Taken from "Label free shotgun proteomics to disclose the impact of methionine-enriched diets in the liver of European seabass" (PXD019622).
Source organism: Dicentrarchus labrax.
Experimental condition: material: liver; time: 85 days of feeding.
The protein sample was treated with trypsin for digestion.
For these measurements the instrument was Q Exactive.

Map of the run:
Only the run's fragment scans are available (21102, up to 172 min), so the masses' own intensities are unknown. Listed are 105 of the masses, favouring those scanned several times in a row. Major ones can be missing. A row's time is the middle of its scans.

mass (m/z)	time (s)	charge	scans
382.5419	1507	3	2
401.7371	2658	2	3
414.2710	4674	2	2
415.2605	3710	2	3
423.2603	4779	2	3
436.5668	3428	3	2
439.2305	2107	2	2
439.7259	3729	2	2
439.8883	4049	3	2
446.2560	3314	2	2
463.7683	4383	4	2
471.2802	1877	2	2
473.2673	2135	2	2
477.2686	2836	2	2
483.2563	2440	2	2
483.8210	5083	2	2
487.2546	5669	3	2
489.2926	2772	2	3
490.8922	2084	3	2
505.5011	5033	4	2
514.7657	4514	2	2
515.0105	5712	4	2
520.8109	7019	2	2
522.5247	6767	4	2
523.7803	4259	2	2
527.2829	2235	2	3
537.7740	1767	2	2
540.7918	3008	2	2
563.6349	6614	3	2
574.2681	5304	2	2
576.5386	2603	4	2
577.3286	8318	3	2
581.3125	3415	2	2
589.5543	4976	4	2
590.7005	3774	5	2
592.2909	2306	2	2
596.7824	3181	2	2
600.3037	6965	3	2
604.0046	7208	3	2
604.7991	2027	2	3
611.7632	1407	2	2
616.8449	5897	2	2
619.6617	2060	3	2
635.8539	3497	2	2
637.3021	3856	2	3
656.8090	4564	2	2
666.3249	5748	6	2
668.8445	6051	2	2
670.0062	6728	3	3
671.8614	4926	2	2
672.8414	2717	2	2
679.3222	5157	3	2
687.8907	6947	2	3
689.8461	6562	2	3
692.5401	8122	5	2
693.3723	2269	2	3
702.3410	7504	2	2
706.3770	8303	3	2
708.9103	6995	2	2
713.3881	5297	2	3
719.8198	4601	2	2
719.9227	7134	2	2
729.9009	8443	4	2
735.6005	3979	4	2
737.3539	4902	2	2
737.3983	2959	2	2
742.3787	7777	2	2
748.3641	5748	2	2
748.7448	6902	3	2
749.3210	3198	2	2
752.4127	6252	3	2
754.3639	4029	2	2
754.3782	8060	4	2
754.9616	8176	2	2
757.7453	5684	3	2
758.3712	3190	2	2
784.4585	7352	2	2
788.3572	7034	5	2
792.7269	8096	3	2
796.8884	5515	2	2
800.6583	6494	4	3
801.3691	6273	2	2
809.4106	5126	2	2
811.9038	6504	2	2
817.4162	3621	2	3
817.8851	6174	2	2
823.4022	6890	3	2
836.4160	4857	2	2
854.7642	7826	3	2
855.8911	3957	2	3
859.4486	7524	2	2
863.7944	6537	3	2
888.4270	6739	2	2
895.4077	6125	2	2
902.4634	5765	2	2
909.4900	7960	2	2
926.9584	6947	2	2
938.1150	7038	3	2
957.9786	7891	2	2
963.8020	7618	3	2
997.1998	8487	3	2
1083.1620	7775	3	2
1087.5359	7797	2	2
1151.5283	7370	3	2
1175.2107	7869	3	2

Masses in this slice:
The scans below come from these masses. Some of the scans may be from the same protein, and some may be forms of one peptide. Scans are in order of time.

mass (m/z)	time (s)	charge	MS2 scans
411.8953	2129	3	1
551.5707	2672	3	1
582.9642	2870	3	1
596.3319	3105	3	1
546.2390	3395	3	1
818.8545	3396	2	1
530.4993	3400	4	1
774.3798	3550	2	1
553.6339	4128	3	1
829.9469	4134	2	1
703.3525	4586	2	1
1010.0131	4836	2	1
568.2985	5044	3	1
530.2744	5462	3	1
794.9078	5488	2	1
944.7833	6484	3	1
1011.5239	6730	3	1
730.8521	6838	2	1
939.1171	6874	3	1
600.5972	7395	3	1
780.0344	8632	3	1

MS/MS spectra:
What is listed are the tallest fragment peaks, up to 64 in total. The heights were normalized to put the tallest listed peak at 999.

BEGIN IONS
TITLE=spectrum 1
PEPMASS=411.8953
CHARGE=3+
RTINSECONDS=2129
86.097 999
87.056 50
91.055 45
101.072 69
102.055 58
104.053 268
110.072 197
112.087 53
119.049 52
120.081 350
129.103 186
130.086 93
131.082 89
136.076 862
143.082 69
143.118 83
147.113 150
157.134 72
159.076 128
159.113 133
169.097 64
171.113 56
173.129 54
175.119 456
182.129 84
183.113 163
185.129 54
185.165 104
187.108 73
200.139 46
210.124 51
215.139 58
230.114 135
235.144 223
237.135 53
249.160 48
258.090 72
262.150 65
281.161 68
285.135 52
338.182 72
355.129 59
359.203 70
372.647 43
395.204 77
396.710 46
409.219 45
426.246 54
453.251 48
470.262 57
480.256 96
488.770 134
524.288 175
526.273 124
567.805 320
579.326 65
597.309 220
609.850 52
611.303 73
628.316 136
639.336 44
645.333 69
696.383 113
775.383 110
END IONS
Fragment matches:
y1 +R 175.119
y6(2+) 396.710
y7(2+) +L 453.251
y8(2+) +A 488.770
y9(2+) +A 524.288
y10(2+) +S 567.805
b2 +VS 187.108
y5-17 628.316
y6-17 775.383
y8-17(2+) 480.256
b2-18 169.097
a2 159.113
SAA internal 230.114
immonium L/I 86.097
immonium N 87.056
immonium E 102.055
immonium R-17 112.087
immonium F 120.081
Sequence: VSAALFAENRR
Conf.: 0.99
Protein: Xaa-Pro dipeptidase (A0A8P4GGI4)

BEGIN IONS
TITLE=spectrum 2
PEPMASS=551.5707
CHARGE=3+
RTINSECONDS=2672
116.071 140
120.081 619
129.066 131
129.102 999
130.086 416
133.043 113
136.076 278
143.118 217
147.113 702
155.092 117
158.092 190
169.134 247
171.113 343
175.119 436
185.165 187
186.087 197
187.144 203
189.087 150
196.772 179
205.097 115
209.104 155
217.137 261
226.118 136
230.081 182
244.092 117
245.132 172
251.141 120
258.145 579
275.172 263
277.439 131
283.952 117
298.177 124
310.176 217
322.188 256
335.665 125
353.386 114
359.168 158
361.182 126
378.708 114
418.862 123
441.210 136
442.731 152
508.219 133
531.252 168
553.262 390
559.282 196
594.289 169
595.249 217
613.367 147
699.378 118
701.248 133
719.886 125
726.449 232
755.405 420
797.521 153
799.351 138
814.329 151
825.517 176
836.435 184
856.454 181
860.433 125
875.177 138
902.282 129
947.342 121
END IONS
Fragment matches:
y1 +K 147.113
y2 +Q 275.172
y5 +FGD 594.289
b2 +AN 186.087
b6 701.248
b7 +L 814.329
y1-18 129.102
y1-17 130.086
y2-17 258.145
a2 158.092
immonium F 120.081
immonium C(cam) 133.043
Sequence: ANAHC[Carbamidomethyl]M[Oxidation]LMNFGDQK
Conf.: 0.90
Protein: C-lectin-B (CLB, C6ETM6)

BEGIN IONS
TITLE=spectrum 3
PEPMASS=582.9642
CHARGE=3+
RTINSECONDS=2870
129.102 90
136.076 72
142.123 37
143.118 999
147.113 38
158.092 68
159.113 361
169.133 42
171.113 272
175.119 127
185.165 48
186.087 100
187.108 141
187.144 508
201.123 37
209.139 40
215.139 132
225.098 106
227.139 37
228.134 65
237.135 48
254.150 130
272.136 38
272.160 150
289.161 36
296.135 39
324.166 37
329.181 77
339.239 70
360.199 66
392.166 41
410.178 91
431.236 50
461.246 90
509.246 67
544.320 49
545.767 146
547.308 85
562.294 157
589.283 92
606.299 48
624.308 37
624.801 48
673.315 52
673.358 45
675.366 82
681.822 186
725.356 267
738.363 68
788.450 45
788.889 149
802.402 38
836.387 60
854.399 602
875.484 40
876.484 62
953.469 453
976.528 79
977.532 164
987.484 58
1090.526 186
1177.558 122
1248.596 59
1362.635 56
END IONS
Fragment matches:
y1 +R 175.119
y2 +N 289.161
y3 +A 360.199
y4 +T 461.246
y5 +T 562.294
y6 +Y 725.356
y7 +E 854.399
y8 +V 953.469
y9 +H 1090.526
y9(2+) 545.767
y10 +S 1177.558
y10(2+) 589.283
y11 +A 1248.596
y11(2+) 624.801
y12 +N 1362.635
y12(2+) 681.822
y13(2+) +I 738.363
y14(2+) +T 788.889
b2 +GI 171.113
b3 +T 272.160
y1-17 158.092
y2-17 272.136
y7-18 836.387
y12-17(2+) 673.315
b3-18 254.150
a2 143.118
NA internal 186.087
IT-28 internal 187.144
HV-28 internal 209.139
IT internal 215.139
SH internal 225.098
IN internal 228.134
HV internal 237.135
ASH internal 296.135
SHV internal 324.166
TIN internal 329.181
NASH internal 410.178
immonium Y 136.076
Sequence: GITINASHVEYTTANR
Conf.: 0.99
Protein: Elongation factor Tu (tufm, A0A8P4GFF2)

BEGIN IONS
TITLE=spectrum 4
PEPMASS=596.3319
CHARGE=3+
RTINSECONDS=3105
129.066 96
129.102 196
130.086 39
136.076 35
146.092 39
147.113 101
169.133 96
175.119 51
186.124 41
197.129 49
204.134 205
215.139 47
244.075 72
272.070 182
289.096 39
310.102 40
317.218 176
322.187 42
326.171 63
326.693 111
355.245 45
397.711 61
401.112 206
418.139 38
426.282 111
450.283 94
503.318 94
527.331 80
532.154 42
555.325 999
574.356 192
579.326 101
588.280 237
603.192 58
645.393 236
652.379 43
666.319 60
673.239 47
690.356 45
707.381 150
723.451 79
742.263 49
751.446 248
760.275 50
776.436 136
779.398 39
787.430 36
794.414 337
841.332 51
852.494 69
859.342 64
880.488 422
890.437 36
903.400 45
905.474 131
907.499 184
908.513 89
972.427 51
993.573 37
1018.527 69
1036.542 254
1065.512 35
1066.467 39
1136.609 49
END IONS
Fragment matches:
y1 +K 147.113
y3 +FR 450.283
y4 +E 579.326
y5 +Q 707.381
y6 +S 794.414
y6(2+) 397.711
y7 +L 907.499
y8 +E 1036.542
b3 +RVV 355.245
b4 +A 426.282
b5 +E 555.325
b6 +P 652.379
b6(2+) 326.693
b7 +V 751.446
b8 +E 880.488
b9 +L 993.573
y1-18 129.102
y1-17 130.086
y5-17 690.356
y8-18 1018.527
a5 527.331
a7 723.451
a8 852.494
PV-28 internal 169.133
PV internal 197.129
EPV internal 326.171
Sequence: RVVAEPVELSQEFRK
Conf.: 0.99
Protein: NADH dehydrogenase [ubiquinone] iron-sulfur protein 3, mitochondrial (A0A8P4GGV7)

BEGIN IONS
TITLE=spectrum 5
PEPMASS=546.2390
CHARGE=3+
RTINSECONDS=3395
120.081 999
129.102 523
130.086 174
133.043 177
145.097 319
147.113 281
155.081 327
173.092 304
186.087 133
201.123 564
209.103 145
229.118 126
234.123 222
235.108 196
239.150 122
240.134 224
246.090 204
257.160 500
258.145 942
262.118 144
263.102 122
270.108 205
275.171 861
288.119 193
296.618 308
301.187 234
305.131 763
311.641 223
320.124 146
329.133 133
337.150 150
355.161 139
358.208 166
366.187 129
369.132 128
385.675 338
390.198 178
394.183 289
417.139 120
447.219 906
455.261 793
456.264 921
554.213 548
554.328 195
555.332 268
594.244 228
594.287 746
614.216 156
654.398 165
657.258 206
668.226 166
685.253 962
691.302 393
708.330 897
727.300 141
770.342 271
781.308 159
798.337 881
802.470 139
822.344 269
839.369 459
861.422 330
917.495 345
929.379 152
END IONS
Compared with scan 2, this peptide measures about 16.00 Da lighter. The peaks in common include that scan's b2, y1, y2 and y5. Moved by the same mass: scan 2's b6 to 685.253, b7 to 798.337.
Fragment matches:
y1 +K 147.113
y2 +Q 275.171
y3 +D 390.198
y4 +G 447.219
y5 +F 594.287
y6 +N 708.330
y7 +M 839.369
b2 +AN 186.087
b4 +AH 394.183
b5 +C[Carbamidomethyl] 554.213
b6 +M 685.253
b7 +L 798.337
b8 +M 929.379
y1-18 129.102
y1-17 130.086
y2-18 257.160
y2-17 258.145
y6-17 691.302
y7-17 822.344
b6-17 668.226
b7-17 781.308
a4 366.187
a6 657.258
a7 770.342
AH internal 209.103
NF-28 internal 234.123
MN internal 246.090
NF internal 262.118
FGD internal 320.124
AHC[Carbamidomethyl] internal 369.132
immonium F 120.081
immonium C(cam) 133.043
Sequence: ANAHC[Carbamidomethyl]MLMNFGDQK
Conf.: 0.99
Protein: C-lectin-B (CLB, C6ETM6)

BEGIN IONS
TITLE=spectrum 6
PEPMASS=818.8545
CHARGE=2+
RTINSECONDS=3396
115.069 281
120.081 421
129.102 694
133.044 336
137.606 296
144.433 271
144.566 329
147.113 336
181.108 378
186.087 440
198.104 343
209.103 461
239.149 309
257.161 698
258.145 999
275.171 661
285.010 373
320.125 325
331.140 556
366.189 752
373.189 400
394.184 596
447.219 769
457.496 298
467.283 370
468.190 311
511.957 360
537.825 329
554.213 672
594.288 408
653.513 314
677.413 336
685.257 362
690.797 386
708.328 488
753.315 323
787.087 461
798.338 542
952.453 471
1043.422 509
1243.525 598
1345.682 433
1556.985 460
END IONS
The same neutral mass as scan 5, at another charge and at about the same time. The peaks in common include scan 5's b5, b6, b7, y1, y2, y4, y5 and y6.
Fragment matches:
y1 +K 147.113
y2 +Q 275.171
y4 +GD 447.219
y5 +F 594.288
y6 +N 708.328
y8 +LM 952.453
y10 +C[Carbamidomethyl]M 1243.525
y11(2+) +H 690.797
b2 +AN 186.087
b4 +AH 394.184
b5 +C[Carbamidomethyl] 554.213
b6 +M 685.257
b7 +L 798.338
b9 +MN 1043.422
y1-18 129.102
y2-18 257.161
y2-17 258.145
a4 366.189
AH-28 internal 181.108
AH internal 209.103
FGD internal 320.125
immonium F 120.081
immonium C(cam) 133.044
Sequence: ANAHC[Carbamidomethyl]MLMNFGDQK
Conf.: 0.99
Protein: C-lectin-B (CLB, C6ETM6)

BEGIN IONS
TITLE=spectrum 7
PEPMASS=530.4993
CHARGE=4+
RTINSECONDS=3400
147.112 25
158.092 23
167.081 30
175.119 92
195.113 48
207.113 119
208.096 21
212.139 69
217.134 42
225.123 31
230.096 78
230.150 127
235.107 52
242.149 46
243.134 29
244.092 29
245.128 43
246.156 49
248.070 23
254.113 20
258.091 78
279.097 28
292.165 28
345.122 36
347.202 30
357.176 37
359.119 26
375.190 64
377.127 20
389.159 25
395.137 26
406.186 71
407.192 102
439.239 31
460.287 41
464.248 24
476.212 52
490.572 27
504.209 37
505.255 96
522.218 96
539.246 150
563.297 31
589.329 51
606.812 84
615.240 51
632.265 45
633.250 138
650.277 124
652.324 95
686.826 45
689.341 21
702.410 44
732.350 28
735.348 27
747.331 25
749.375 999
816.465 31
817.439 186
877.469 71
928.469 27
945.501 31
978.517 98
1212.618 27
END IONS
Fragment matches:
y1 +R 175.119
y2 +A 246.156
y3 +C[Carbamidomethyl] 406.186
y4 +V 505.255
y5 +F 652.324
y6 +P 749.375
y6(2+) 375.190
y7 +K 877.469
y7(2+) 439.239
y8 +T 978.517
y9(2+) +F 563.297
y10 +S 1212.618
y10(2+) 606.812
y11(2+) +C[Carbamidomethyl] 686.826
y12(2+) +P 735.348
y12(3+) 490.572
b2 +KY 292.165
b3 +D 407.192
b4 +D 522.218
b5 +Q 650.277
b6 +P 747.331
y1-17 158.092
y3-17 389.159
y6-17 732.350
b4-18 504.209
b5-18 632.265
b5-17 633.250
SF-28 internal 207.113
TK-18 internal 212.139
PF-28 internal 217.134
PC[Carbamidomethyl]-28 internal 230.096
TK internal 230.150
SF internal 235.107
DQ internal 244.092
PF internal 245.128
C[Carbamidomethyl]S internal 248.070
PC[Carbamidomethyl] internal 258.091
YD internal 279.097
PC[Carbamidomethyl]S internal 345.122
DDQ internal 359.119
C[Carbamidomethyl]SF-18 internal 377.127
C[Carbamidomethyl]SF internal 395.137
SFTK internal 464.248
Sequence: KYDDQPC[Carbamidomethyl]SFTKPFVC[Carbamidomethyl]AR
Conf.: 0.99
Protein: C-lectin-B (CLB, C6ETM6)

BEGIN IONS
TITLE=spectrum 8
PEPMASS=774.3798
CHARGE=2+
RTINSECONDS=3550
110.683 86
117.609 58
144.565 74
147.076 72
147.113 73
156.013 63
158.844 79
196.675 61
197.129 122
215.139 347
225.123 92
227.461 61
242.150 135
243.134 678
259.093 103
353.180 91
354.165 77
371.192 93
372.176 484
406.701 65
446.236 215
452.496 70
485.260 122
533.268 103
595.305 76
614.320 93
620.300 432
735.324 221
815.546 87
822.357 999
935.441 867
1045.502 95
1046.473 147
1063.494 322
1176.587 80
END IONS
Fragment matches:
y4 446.236
y5 +S 533.268
y6 +S 620.300
y7 +D 735.324
y8 +S 822.357
y9 +L 935.441
y10 +Q 1063.494
y11 +L 1176.587
b2 +LE 243.134
b3 +E 372.176
b4 +L 485.260
y10-17 1046.473
b2-18 225.123
b3-18 354.165
b5-18 595.305
a2 215.139
LQ internal 242.150
EE internal 259.093
ELQ-18 internal 353.180
ELQ internal 371.192
Sequence: LEELQLSDSSPSSR
Conf.: 0.99
Protein: Myotubularin (mtm1, A0A8C4GX71)

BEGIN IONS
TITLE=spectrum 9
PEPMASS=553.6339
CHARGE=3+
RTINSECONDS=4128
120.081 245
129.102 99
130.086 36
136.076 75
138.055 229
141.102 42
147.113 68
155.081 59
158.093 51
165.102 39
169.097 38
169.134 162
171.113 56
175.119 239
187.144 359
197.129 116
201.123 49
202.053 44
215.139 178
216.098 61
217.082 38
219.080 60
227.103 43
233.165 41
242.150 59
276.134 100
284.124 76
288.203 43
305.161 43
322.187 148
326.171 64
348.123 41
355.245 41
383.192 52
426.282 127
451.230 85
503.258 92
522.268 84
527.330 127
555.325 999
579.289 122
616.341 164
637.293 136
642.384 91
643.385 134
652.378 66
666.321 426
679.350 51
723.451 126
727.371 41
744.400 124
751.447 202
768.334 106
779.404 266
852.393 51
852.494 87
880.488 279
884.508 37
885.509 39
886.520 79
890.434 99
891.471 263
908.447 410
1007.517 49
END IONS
Against scan 4, this peptide measures about 128.09 Da lighter. Shared peaks include that scan's b3, b4, b5, b6, b7 and b8. Shifted by that mass: scan 4's y3 to 322.187 (y2 here), y4 to 451.230 (y3 here), y5 to 579.289 (y4 here), y6 to 666.321 (y5 here), y7 to 779.404 (y6 here).
Fragment matches:
y1 +R 175.119
y2 +F 322.187
y3 +E 451.230
y4 +Q 579.289
y5 +S 666.321
y6 +L 779.404
y7 +E 908.447
y8 +V 1007.517
b3 +RVV 355.245
b4 +A 426.282
b5 +E 555.325
b6 +P 652.378
b7 +V 751.447
b8 +E 880.488
y1-17 158.093
y2-17 305.161
y7-18 890.434
b2-17(2+) 120.081
a5 527.330
a7 723.451
a8 852.494
PV-28 internal 169.134
VA internal 171.113
PV internal 197.129
LS internal 201.123
SQ internal 216.098
EP internal 227.103
EPV internal 326.171
Sequence: RVVAEPVELSQEFR
Conf.: 0.99
Protein: NADH dehydrogenase [ubiquinone] iron-sulfur protein 3, mitochondrial (A0A8P4GGV7)

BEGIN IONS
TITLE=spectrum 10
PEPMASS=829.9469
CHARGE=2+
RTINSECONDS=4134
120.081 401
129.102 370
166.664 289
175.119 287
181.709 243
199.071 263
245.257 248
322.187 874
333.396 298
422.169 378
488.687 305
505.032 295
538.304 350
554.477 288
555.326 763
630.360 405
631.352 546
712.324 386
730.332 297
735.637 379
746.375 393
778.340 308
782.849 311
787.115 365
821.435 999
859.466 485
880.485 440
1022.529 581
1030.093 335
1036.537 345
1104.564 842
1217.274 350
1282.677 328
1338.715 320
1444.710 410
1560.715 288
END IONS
The same neutral mass as scan 9, in a different charge state and at about the same time. Shared peaks include that scan's b5, b8, y1 and y2.
Fragment matches:
y1 +R 175.119
y2 +F 322.187
y9 1104.564
b5 555.326
b8 +PVE 880.485
b5-17 538.304
precursor-17(2+) 821.435
immonium F 120.081
Sequence: RVVAEPVELSQEFR
Conf.: 0.90
Protein: NADH dehydrogenase [ubiquinone] iron-sulfur protein 3, mitochondrial (A0A8P4GGV7)
Looks chimeric with: QSGTTYYIDTNQLR (2+), giving y5 631.352, y6 746.375, y7 859.466, y8 1022.529, y12 1444.710

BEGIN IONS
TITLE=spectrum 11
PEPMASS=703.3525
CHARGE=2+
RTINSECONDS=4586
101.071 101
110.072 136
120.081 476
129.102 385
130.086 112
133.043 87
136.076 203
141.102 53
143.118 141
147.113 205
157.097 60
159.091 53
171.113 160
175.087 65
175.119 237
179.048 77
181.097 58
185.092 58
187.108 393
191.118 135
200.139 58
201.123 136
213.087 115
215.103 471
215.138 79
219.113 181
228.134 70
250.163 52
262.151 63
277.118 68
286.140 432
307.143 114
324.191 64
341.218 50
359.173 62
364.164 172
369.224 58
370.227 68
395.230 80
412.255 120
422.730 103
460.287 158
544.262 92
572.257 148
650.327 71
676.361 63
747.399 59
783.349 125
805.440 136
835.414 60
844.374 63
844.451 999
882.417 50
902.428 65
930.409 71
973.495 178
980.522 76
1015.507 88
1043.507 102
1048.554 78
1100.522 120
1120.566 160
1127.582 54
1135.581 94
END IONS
Fragment matches:
y1 +R 175.119
y4 +TAI 460.287
y6 +TD 676.361
y7 +A 747.399
y8 +P 844.451
y8(2+) 422.730
y9 +E 973.495
y10 +F 1120.566
b2 +DV 215.103
b3 +A 286.140
a2 187.108
VA-28 internal 143.118
VA internal 171.113
AF-28 internal 191.118
AF internal 219.113
FE internal 277.118
immonium F 120.081
Sequence: DVAFEPATDTAIR
Conf.: 0.99
Protein: Growth hormone inducible transmembrane protein (A0A8C4I9C6)

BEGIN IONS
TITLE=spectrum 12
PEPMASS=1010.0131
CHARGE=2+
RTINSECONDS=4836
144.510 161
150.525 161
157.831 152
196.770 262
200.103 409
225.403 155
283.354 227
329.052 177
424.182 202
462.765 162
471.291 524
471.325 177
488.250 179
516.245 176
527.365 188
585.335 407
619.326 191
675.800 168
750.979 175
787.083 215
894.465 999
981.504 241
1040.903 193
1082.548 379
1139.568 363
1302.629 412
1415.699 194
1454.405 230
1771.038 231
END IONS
Fragment matches:
y4 471.291
y5 +N 585.335
y8 +PPD 894.465
y9 +S 981.504
y10 +T 1082.548
y11 +G 1139.568
y12 +Y 1302.629
y13 +L 1415.699
b2 +AQ 200.103
PPDN internal 424.182
Sequence: AQIAGYLYGTSPPDNPQVK
Conf.: 0.99
Protein: Pre-mRNA-processing-splicing factor 8 (prpf8, A0A8C4GJJ1)

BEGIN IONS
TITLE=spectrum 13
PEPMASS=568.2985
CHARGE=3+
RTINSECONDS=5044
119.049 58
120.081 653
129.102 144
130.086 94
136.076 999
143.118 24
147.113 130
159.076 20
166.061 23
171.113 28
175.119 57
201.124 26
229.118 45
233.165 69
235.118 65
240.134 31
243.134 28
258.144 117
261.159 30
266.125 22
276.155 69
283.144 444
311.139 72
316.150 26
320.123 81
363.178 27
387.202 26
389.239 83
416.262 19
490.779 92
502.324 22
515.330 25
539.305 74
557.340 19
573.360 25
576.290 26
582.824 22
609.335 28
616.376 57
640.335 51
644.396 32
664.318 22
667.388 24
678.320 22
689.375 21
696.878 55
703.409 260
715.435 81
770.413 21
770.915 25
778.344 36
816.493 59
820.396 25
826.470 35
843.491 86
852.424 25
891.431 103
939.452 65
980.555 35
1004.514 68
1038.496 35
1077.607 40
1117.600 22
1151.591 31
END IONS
Fragment matches:
y1 +K 147.113
y2 +E 276.155
y3 +L 389.239
y4 +I 502.324
y5 +A 573.360
y6 +A 644.396
y7 +A 715.435
y8 +Q 843.491
y9 +H 980.555
y9(2+) 490.779
y10 +P 1077.607
y10(2+) 539.305
y11(2+) +S 582.824
y12(2+) +D 640.335
y13(2+) +L 696.878
y14(2+) +F 770.413
b2 +YF 311.139
y1-18 129.102
y1-17 130.086
y2-18 258.144
y8-17 826.470
a2 283.144
LD-28 internal 201.124
LD internal 229.118
FL-28 internal 233.165
PH internal 235.118
LE internal 243.134
FL internal 261.159
HQ internal 266.125
LDS internal 316.150
PHQ internal 363.178
PHQAAA internal 576.290
immonium F 120.081
immonium Y 136.076
y14(2+)+i 770.915
Sequence: YFLDSPHQAAAILEK
Conf.: 0.99
Protein: Putative hydroxypyruvate isomerase (hyi, A0A8P4GHF6)

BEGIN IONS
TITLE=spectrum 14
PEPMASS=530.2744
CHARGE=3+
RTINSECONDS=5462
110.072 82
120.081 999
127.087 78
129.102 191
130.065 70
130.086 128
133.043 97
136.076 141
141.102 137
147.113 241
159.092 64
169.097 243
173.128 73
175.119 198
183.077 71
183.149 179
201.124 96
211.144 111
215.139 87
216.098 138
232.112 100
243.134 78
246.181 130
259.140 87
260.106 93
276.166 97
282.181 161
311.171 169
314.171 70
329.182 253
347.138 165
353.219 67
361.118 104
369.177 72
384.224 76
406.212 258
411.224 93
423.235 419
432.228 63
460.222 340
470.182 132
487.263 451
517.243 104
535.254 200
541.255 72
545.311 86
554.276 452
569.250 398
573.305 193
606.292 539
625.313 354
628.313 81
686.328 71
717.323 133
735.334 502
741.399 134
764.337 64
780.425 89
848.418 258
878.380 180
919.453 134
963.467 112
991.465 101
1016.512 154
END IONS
Fragment matches:
y1 +K 147.113
y2 +V 246.181
y3 +C[Carbamidomethyl] 406.212
y4 +E 535.254
y5 +A 606.292
y6 +E 735.334
y7 +L 848.418
y8 +A 919.453
y9 +P 1016.512
b2 +LS 201.124
b3 +Q 329.182
b4 +M 460.222
b5 +I 573.305
b7 +PA 741.399
y1-18 129.102
y1-17 130.086
y4-18 517.243
y6-18 717.323
b3-18 311.171
a2 173.128
a4 432.228
a5 545.311
IPA internal 282.181
ALE internal 314.171
SQM internal 347.138
AEC[Carbamidomethyl] internal 361.118
PALE internal 411.224
immonium C(cam) 133.043
Sequence: LSQMIPALEAEC[Carbamidomethyl]VK
Conf.: 0.99
Protein: AB hydrolase-1 domain-containing protein (ephx2, A0A8C4DTQ7)

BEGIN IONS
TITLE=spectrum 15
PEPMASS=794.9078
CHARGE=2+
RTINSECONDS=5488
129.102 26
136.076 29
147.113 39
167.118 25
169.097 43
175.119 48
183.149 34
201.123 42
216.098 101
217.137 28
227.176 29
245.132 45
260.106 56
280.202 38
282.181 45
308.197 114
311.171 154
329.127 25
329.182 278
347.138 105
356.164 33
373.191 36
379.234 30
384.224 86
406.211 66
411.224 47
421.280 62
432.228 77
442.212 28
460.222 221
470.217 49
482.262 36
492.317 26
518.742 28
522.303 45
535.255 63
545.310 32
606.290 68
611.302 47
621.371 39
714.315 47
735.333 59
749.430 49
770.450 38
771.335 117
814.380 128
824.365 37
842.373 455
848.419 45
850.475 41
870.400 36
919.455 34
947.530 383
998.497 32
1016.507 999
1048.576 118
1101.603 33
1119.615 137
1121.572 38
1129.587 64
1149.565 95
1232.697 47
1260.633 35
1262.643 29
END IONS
Same neutral mass as scan 14, at another charge and at about the same time. The peaks in common include scan 14's y1, y3, y4, y5, y6, y7, y8 and y9.
Fragment matches:
y1 +K 147.113
y3 +C[Carbamidomethyl]V 406.211
y4 +E 535.255
y5 +A 606.290
y6 +E 735.333
y7 +L 848.419
y8 +A 919.455
y9 +P 1016.507
y10 +I 1129.587
y11 +M 1260.633
b2 +LS 201.123
b3 +Q 329.182
b4 +M 460.222
y1-18 129.102
y9-18 998.497
b3-18 311.171
b4-18 442.212
a4 432.228
PA internal 169.097
SQ internal 216.098
MI-28 internal 217.137
MI internal 245.132
QM internal 260.106
IPA internal 282.181
SQM-18 internal 329.127
SQM internal 347.138
QMI internal 373.191
PALE internal 411.224
PALEA internal 482.262
PALEAE internal 611.302
Sequence: LSQMIPALEAEC[Carbamidomethyl]VK
Conf.: 0.99
Protein: AB hydrolase-1 domain-containing protein (ephx2, A0A8C4DTQ7)

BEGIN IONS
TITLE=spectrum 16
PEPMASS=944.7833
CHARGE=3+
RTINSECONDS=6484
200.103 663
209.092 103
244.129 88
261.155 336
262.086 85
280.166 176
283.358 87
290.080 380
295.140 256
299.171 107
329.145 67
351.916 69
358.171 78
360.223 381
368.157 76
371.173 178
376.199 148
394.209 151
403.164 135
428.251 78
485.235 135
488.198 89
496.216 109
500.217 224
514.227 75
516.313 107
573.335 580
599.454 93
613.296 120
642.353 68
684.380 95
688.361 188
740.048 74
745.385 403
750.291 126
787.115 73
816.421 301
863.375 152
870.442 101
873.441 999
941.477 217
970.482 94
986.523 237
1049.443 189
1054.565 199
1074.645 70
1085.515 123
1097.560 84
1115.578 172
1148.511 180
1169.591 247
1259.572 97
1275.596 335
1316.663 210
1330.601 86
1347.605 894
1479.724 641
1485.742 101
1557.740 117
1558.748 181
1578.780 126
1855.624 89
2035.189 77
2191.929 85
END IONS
Fragment matches:
y2 +NK 261.155
y3 +V 360.223
y5 +GV 516.313
y6 +G 573.335
y7 +N[Deamidated] 688.361
y8 +G 745.385
y9 +A 816.421
y10 +G 873.441
y11 +L 986.523
y12 +E 1115.578
y13 +C[Carbamidomethyl] 1275.596
y15 +PI 1485.742
b2 +AQ 200.103
b3 +V 299.171
b5 +GE 485.235
b9 970.482
b10 +D 1085.515
b12 +FD 1347.605
b14 +PI 1557.740
y2-17 244.129
y12-18 1097.560
C[Carbamidomethyl]E-28 internal 262.086
C[Carbamidomethyl]E internal 290.080
N[Deamidated]GGV internal 329.145
PIC[Carbamidomethyl] internal 371.173
IC[Carbamidomethyl]E internal 403.164
GELK internal 428.251
KDED internal 488.198
PIC[Carbamidomethyl]E internal 500.217
b14+i 1558.748
Sequence: AQVGELKDEDFDPIC[Carbamidomethyl]ELGAGN[Deamidated]GGVVNK
Conf.: 0.99
Protein: Dual specificity mitogen-activated protein kinase kinase 2 (A0A8C4E8N9)

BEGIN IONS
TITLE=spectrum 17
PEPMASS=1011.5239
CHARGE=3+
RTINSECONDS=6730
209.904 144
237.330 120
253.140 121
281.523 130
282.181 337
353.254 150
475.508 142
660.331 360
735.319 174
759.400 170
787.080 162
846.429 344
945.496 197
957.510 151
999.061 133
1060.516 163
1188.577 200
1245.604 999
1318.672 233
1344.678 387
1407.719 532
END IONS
Fragment matches:
y5 660.331
y6 +V 759.400
y7 +S 846.429
y8 +V 945.496
y9 +D 1060.516
y10 +Q 1188.577
y11 +G 1245.604
y12 +V 1344.678
b14 1407.719
b13-18 1318.672
IAP internal 282.181
Sequence: GVSQAVEHINSTIAPALVGQDVSVVEQER
Conf.: 0.90
Protein: phosphopyruvate hydratase (A0A8C4I3K0)

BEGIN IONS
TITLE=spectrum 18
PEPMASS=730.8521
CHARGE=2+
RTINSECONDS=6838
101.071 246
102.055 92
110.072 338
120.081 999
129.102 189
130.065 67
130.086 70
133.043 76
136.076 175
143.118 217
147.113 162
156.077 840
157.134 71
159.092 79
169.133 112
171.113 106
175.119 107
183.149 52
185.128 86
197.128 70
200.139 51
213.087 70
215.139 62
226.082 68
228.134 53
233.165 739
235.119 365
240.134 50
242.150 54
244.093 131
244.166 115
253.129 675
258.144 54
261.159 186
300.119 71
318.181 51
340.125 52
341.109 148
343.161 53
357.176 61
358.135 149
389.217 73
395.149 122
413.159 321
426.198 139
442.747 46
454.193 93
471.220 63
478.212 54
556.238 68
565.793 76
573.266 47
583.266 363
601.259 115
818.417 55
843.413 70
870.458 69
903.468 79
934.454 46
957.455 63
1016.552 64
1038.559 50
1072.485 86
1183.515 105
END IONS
Fragment matches: none made
Sequence: unassigned

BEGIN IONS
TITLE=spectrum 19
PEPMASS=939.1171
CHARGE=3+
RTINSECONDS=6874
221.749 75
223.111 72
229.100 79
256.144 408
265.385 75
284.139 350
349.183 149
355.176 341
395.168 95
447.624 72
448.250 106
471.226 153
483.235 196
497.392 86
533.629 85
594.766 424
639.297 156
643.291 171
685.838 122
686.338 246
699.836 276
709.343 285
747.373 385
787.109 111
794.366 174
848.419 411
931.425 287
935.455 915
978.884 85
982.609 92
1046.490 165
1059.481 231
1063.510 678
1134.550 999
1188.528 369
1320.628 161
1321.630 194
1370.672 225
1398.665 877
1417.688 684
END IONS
Fragment matches:
y3 +SSR 349.183
y4 +V 448.250
y7 +GNQ 747.373
y8 +T 848.419
y9 +S 935.455
y10 +Q 1063.510
y11 +A 1134.550
y12 +W 1320.628
y13 +P 1417.688
y13(2+) 709.343
b4 471.226
b6 +WH 794.366
b7 +H 931.425
b8 +Q 1059.481
b9 +E 1188.528
b9(2+) 594.766
b10(2+) +P 643.291
b11 +L 1398.665
b11(2+) 699.836
y10-17 1046.490
b5-18 639.297
a2 229.100
a11 1370.672
PW-28 internal 256.144
PW internal 284.139
PWA internal 355.176
HQE internal 395.168
PWAQ internal 483.235
y12+i 1321.630
Sequence: C[Pyro-carbamidomethyl]ILTWHHQEPLPWAQSTGNQVSSR
Conf.: 0.70
Protein: Gephyrin (A0A8C4EKL2), if the peptide is right

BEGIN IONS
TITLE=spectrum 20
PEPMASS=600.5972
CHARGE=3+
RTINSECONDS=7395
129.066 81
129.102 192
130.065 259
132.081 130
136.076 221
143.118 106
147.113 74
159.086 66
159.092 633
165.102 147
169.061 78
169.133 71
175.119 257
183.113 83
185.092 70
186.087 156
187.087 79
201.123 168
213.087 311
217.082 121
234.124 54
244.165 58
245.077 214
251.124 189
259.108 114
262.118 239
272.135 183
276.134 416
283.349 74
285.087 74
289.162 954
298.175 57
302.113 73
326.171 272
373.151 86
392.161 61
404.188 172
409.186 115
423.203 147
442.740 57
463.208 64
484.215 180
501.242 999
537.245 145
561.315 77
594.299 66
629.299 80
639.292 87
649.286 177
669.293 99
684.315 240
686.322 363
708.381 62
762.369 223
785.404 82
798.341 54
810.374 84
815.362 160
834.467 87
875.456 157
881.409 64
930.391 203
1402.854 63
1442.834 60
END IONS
Fragment matches:
y1 +R 175.119
y2 +N 289.162
y3 +D 404.188
y4 +P 501.242
y4(2+) 251.124
y5 +Q 629.299
y6 +G 686.322
y7 +E 815.362
y8 +D 930.391
b2 +FQ 276.134
b3 +F 423.203
b4 +N 537.245
b5 +F 684.315
y2-17 272.135
y4-17 484.215
y6-17 669.293
y7-17 798.341
b2-17 259.108
PD-28 internal 185.092
GQ internal 186.087
PD internal 213.087
DE-28 internal 217.082
FN-28 internal 234.124
DE internal 245.077
FN internal 262.118
WD internal 302.113
FNF internal 409.186
immonium W 159.092
Sequence: FQFNFWDEGQPDNR
Conf.: 0.99
Protein: C-lectin-B (CLB, C6ETM6)

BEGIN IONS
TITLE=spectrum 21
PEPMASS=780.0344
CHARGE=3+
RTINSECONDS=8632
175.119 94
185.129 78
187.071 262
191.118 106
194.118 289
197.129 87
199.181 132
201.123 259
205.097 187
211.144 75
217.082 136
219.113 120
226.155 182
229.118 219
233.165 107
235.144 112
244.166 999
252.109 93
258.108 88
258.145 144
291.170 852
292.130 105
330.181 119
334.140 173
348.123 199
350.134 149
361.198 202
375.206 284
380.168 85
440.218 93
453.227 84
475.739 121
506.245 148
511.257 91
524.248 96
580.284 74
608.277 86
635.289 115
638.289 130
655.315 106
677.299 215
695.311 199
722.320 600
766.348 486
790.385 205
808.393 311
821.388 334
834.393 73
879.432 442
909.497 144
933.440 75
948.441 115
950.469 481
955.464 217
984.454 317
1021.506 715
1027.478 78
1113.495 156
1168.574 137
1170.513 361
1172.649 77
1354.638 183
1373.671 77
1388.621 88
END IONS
Fragment matches:
y2 +PK 244.166
y3 +M 375.206
y4 +M 506.245
y5 +E 635.289
y6 +S 722.320
y7 +V 821.388
y8 +Y 984.454
y9 +E 1113.495
y10 +G 1170.513
y12 +AF 1388.621
b2 +DA 187.071
b5 +VTH 524.248
b6 +N 638.289
b7 +Q 766.348
b8 +L 879.432
b8(2+) 440.218
b9 +A 950.469
b9(2+) 475.739
b10 +A 1021.506
b10(2+) 511.257
b11 +F 1168.574
b13 +GE 1354.638
y2-18 226.155
b9-17 933.440
a3 258.145
LA internal 185.129
AF-28 internal 191.118
VT internal 201.123
FG internal 205.097
SE internal 217.082
AF internal 219.113
HN internal 252.109
FGE internal 334.140
SEM internal 348.123
GEY internal 350.134
HNQ internal 380.168
Sequence: DAVTHNQLAAFGEYVSEMMPK
Conf.: 0.99
Protein: NADH dehydrogenase [ubiquinone] iron-sulfur protein 3, mitochondrial (A0A8P4GGV7)

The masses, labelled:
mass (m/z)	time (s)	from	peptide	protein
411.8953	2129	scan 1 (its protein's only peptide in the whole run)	VSAALFAENRR	Xaa-Pro dipeptidase (A0A8P4GGI4) (rests on one peptide)
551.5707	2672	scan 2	ANAHC[Carbamidomethyl]M[Oxidation]LMNFGDQK	CLB
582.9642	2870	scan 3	GITINASHVEYTTANR	tufm
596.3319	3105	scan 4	RVVAEPVELSQEFRK	NADH dehydrogenase [ubiquinone] iron-sulfur protein 3, mitochondrial (A0A8P4GGV7)
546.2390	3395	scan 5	ANAHC[Carbamidomethyl]MLMNFGDQK	CLB
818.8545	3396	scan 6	ANAHC[Carbamidomethyl]MLMNFGDQK	CLB
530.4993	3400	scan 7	KYDDQPC[Carbamidomethyl]SFTKPFVC[Carbamidomethyl]AR	CLB
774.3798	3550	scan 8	LEELQLSDSSPSSR	mtm1
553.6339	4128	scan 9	RVVAEPVELSQEFR	NADH dehydrogenase [ubiquinone] iron-sulfur protein 3, mitochondrial (A0A8P4GGV7)
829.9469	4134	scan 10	RVVAEPVELSQEFR	NADH dehydrogenase [ubiquinone] iron-sulfur protein 3, mitochondrial (A0A8P4GGV7)
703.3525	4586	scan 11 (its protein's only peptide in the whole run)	DVAFEPATDTAIR	Growth hormone inducible transmembrane protein (A0A8C4I9C6) (rests on one peptide)
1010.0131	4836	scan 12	AQIAGYLYGTSPPDNPQVK	prpf8
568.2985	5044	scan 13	YFLDSPHQAAAILEK	hyi
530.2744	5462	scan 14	LSQMIPALEAEC[Carbamidomethyl]VK	ephx2
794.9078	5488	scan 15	LSQMIPALEAEC[Carbamidomethyl]VK	ephx2
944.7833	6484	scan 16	AQVGELKDEDFDPIC[Carbamidomethyl]ELGAGN[Deamidated]GGVVNK	Dual specificity mitogen-activated protein kinase kinase 2 (A0A8C4E8N9)
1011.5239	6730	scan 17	GVSQAVEHINSTIAPALVGQDVSVVEQER	phosphopyruvate hydratase (A0A8C4I3K0)
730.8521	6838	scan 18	not assigned	-
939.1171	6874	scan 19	C[Pyro-carbamidomethyl]ILTWHHQEPLPWAQSTGNQVSSR (uncertain)	Gephyrin (A0A8C4EKL2), if the peptide is right
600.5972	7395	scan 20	FQFNFWDEGQPDNR	CLB
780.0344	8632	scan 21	DAVTHNQLAAFGEYVSEMMPK	NADH dehydrogenase [ubiquinone] iron-sulfur protein 3, mitochondrial (A0A8P4GGV7)

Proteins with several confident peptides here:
- Scans 2, 5, 6, 7 and 20: 3 peptides of C-lectin-B (CLB, C6ETM6). These scans cover residues 126-170 of its 172 residues.
- Scans 4, 9, 10 and 21: 3 peptides of NADH dehydrogenase [ubiquinone] iron-sulfur protein 3, mitochondrial (A0A8P4GGV7). These scans cover residues 46-66 and 213-227 of its 286 residues.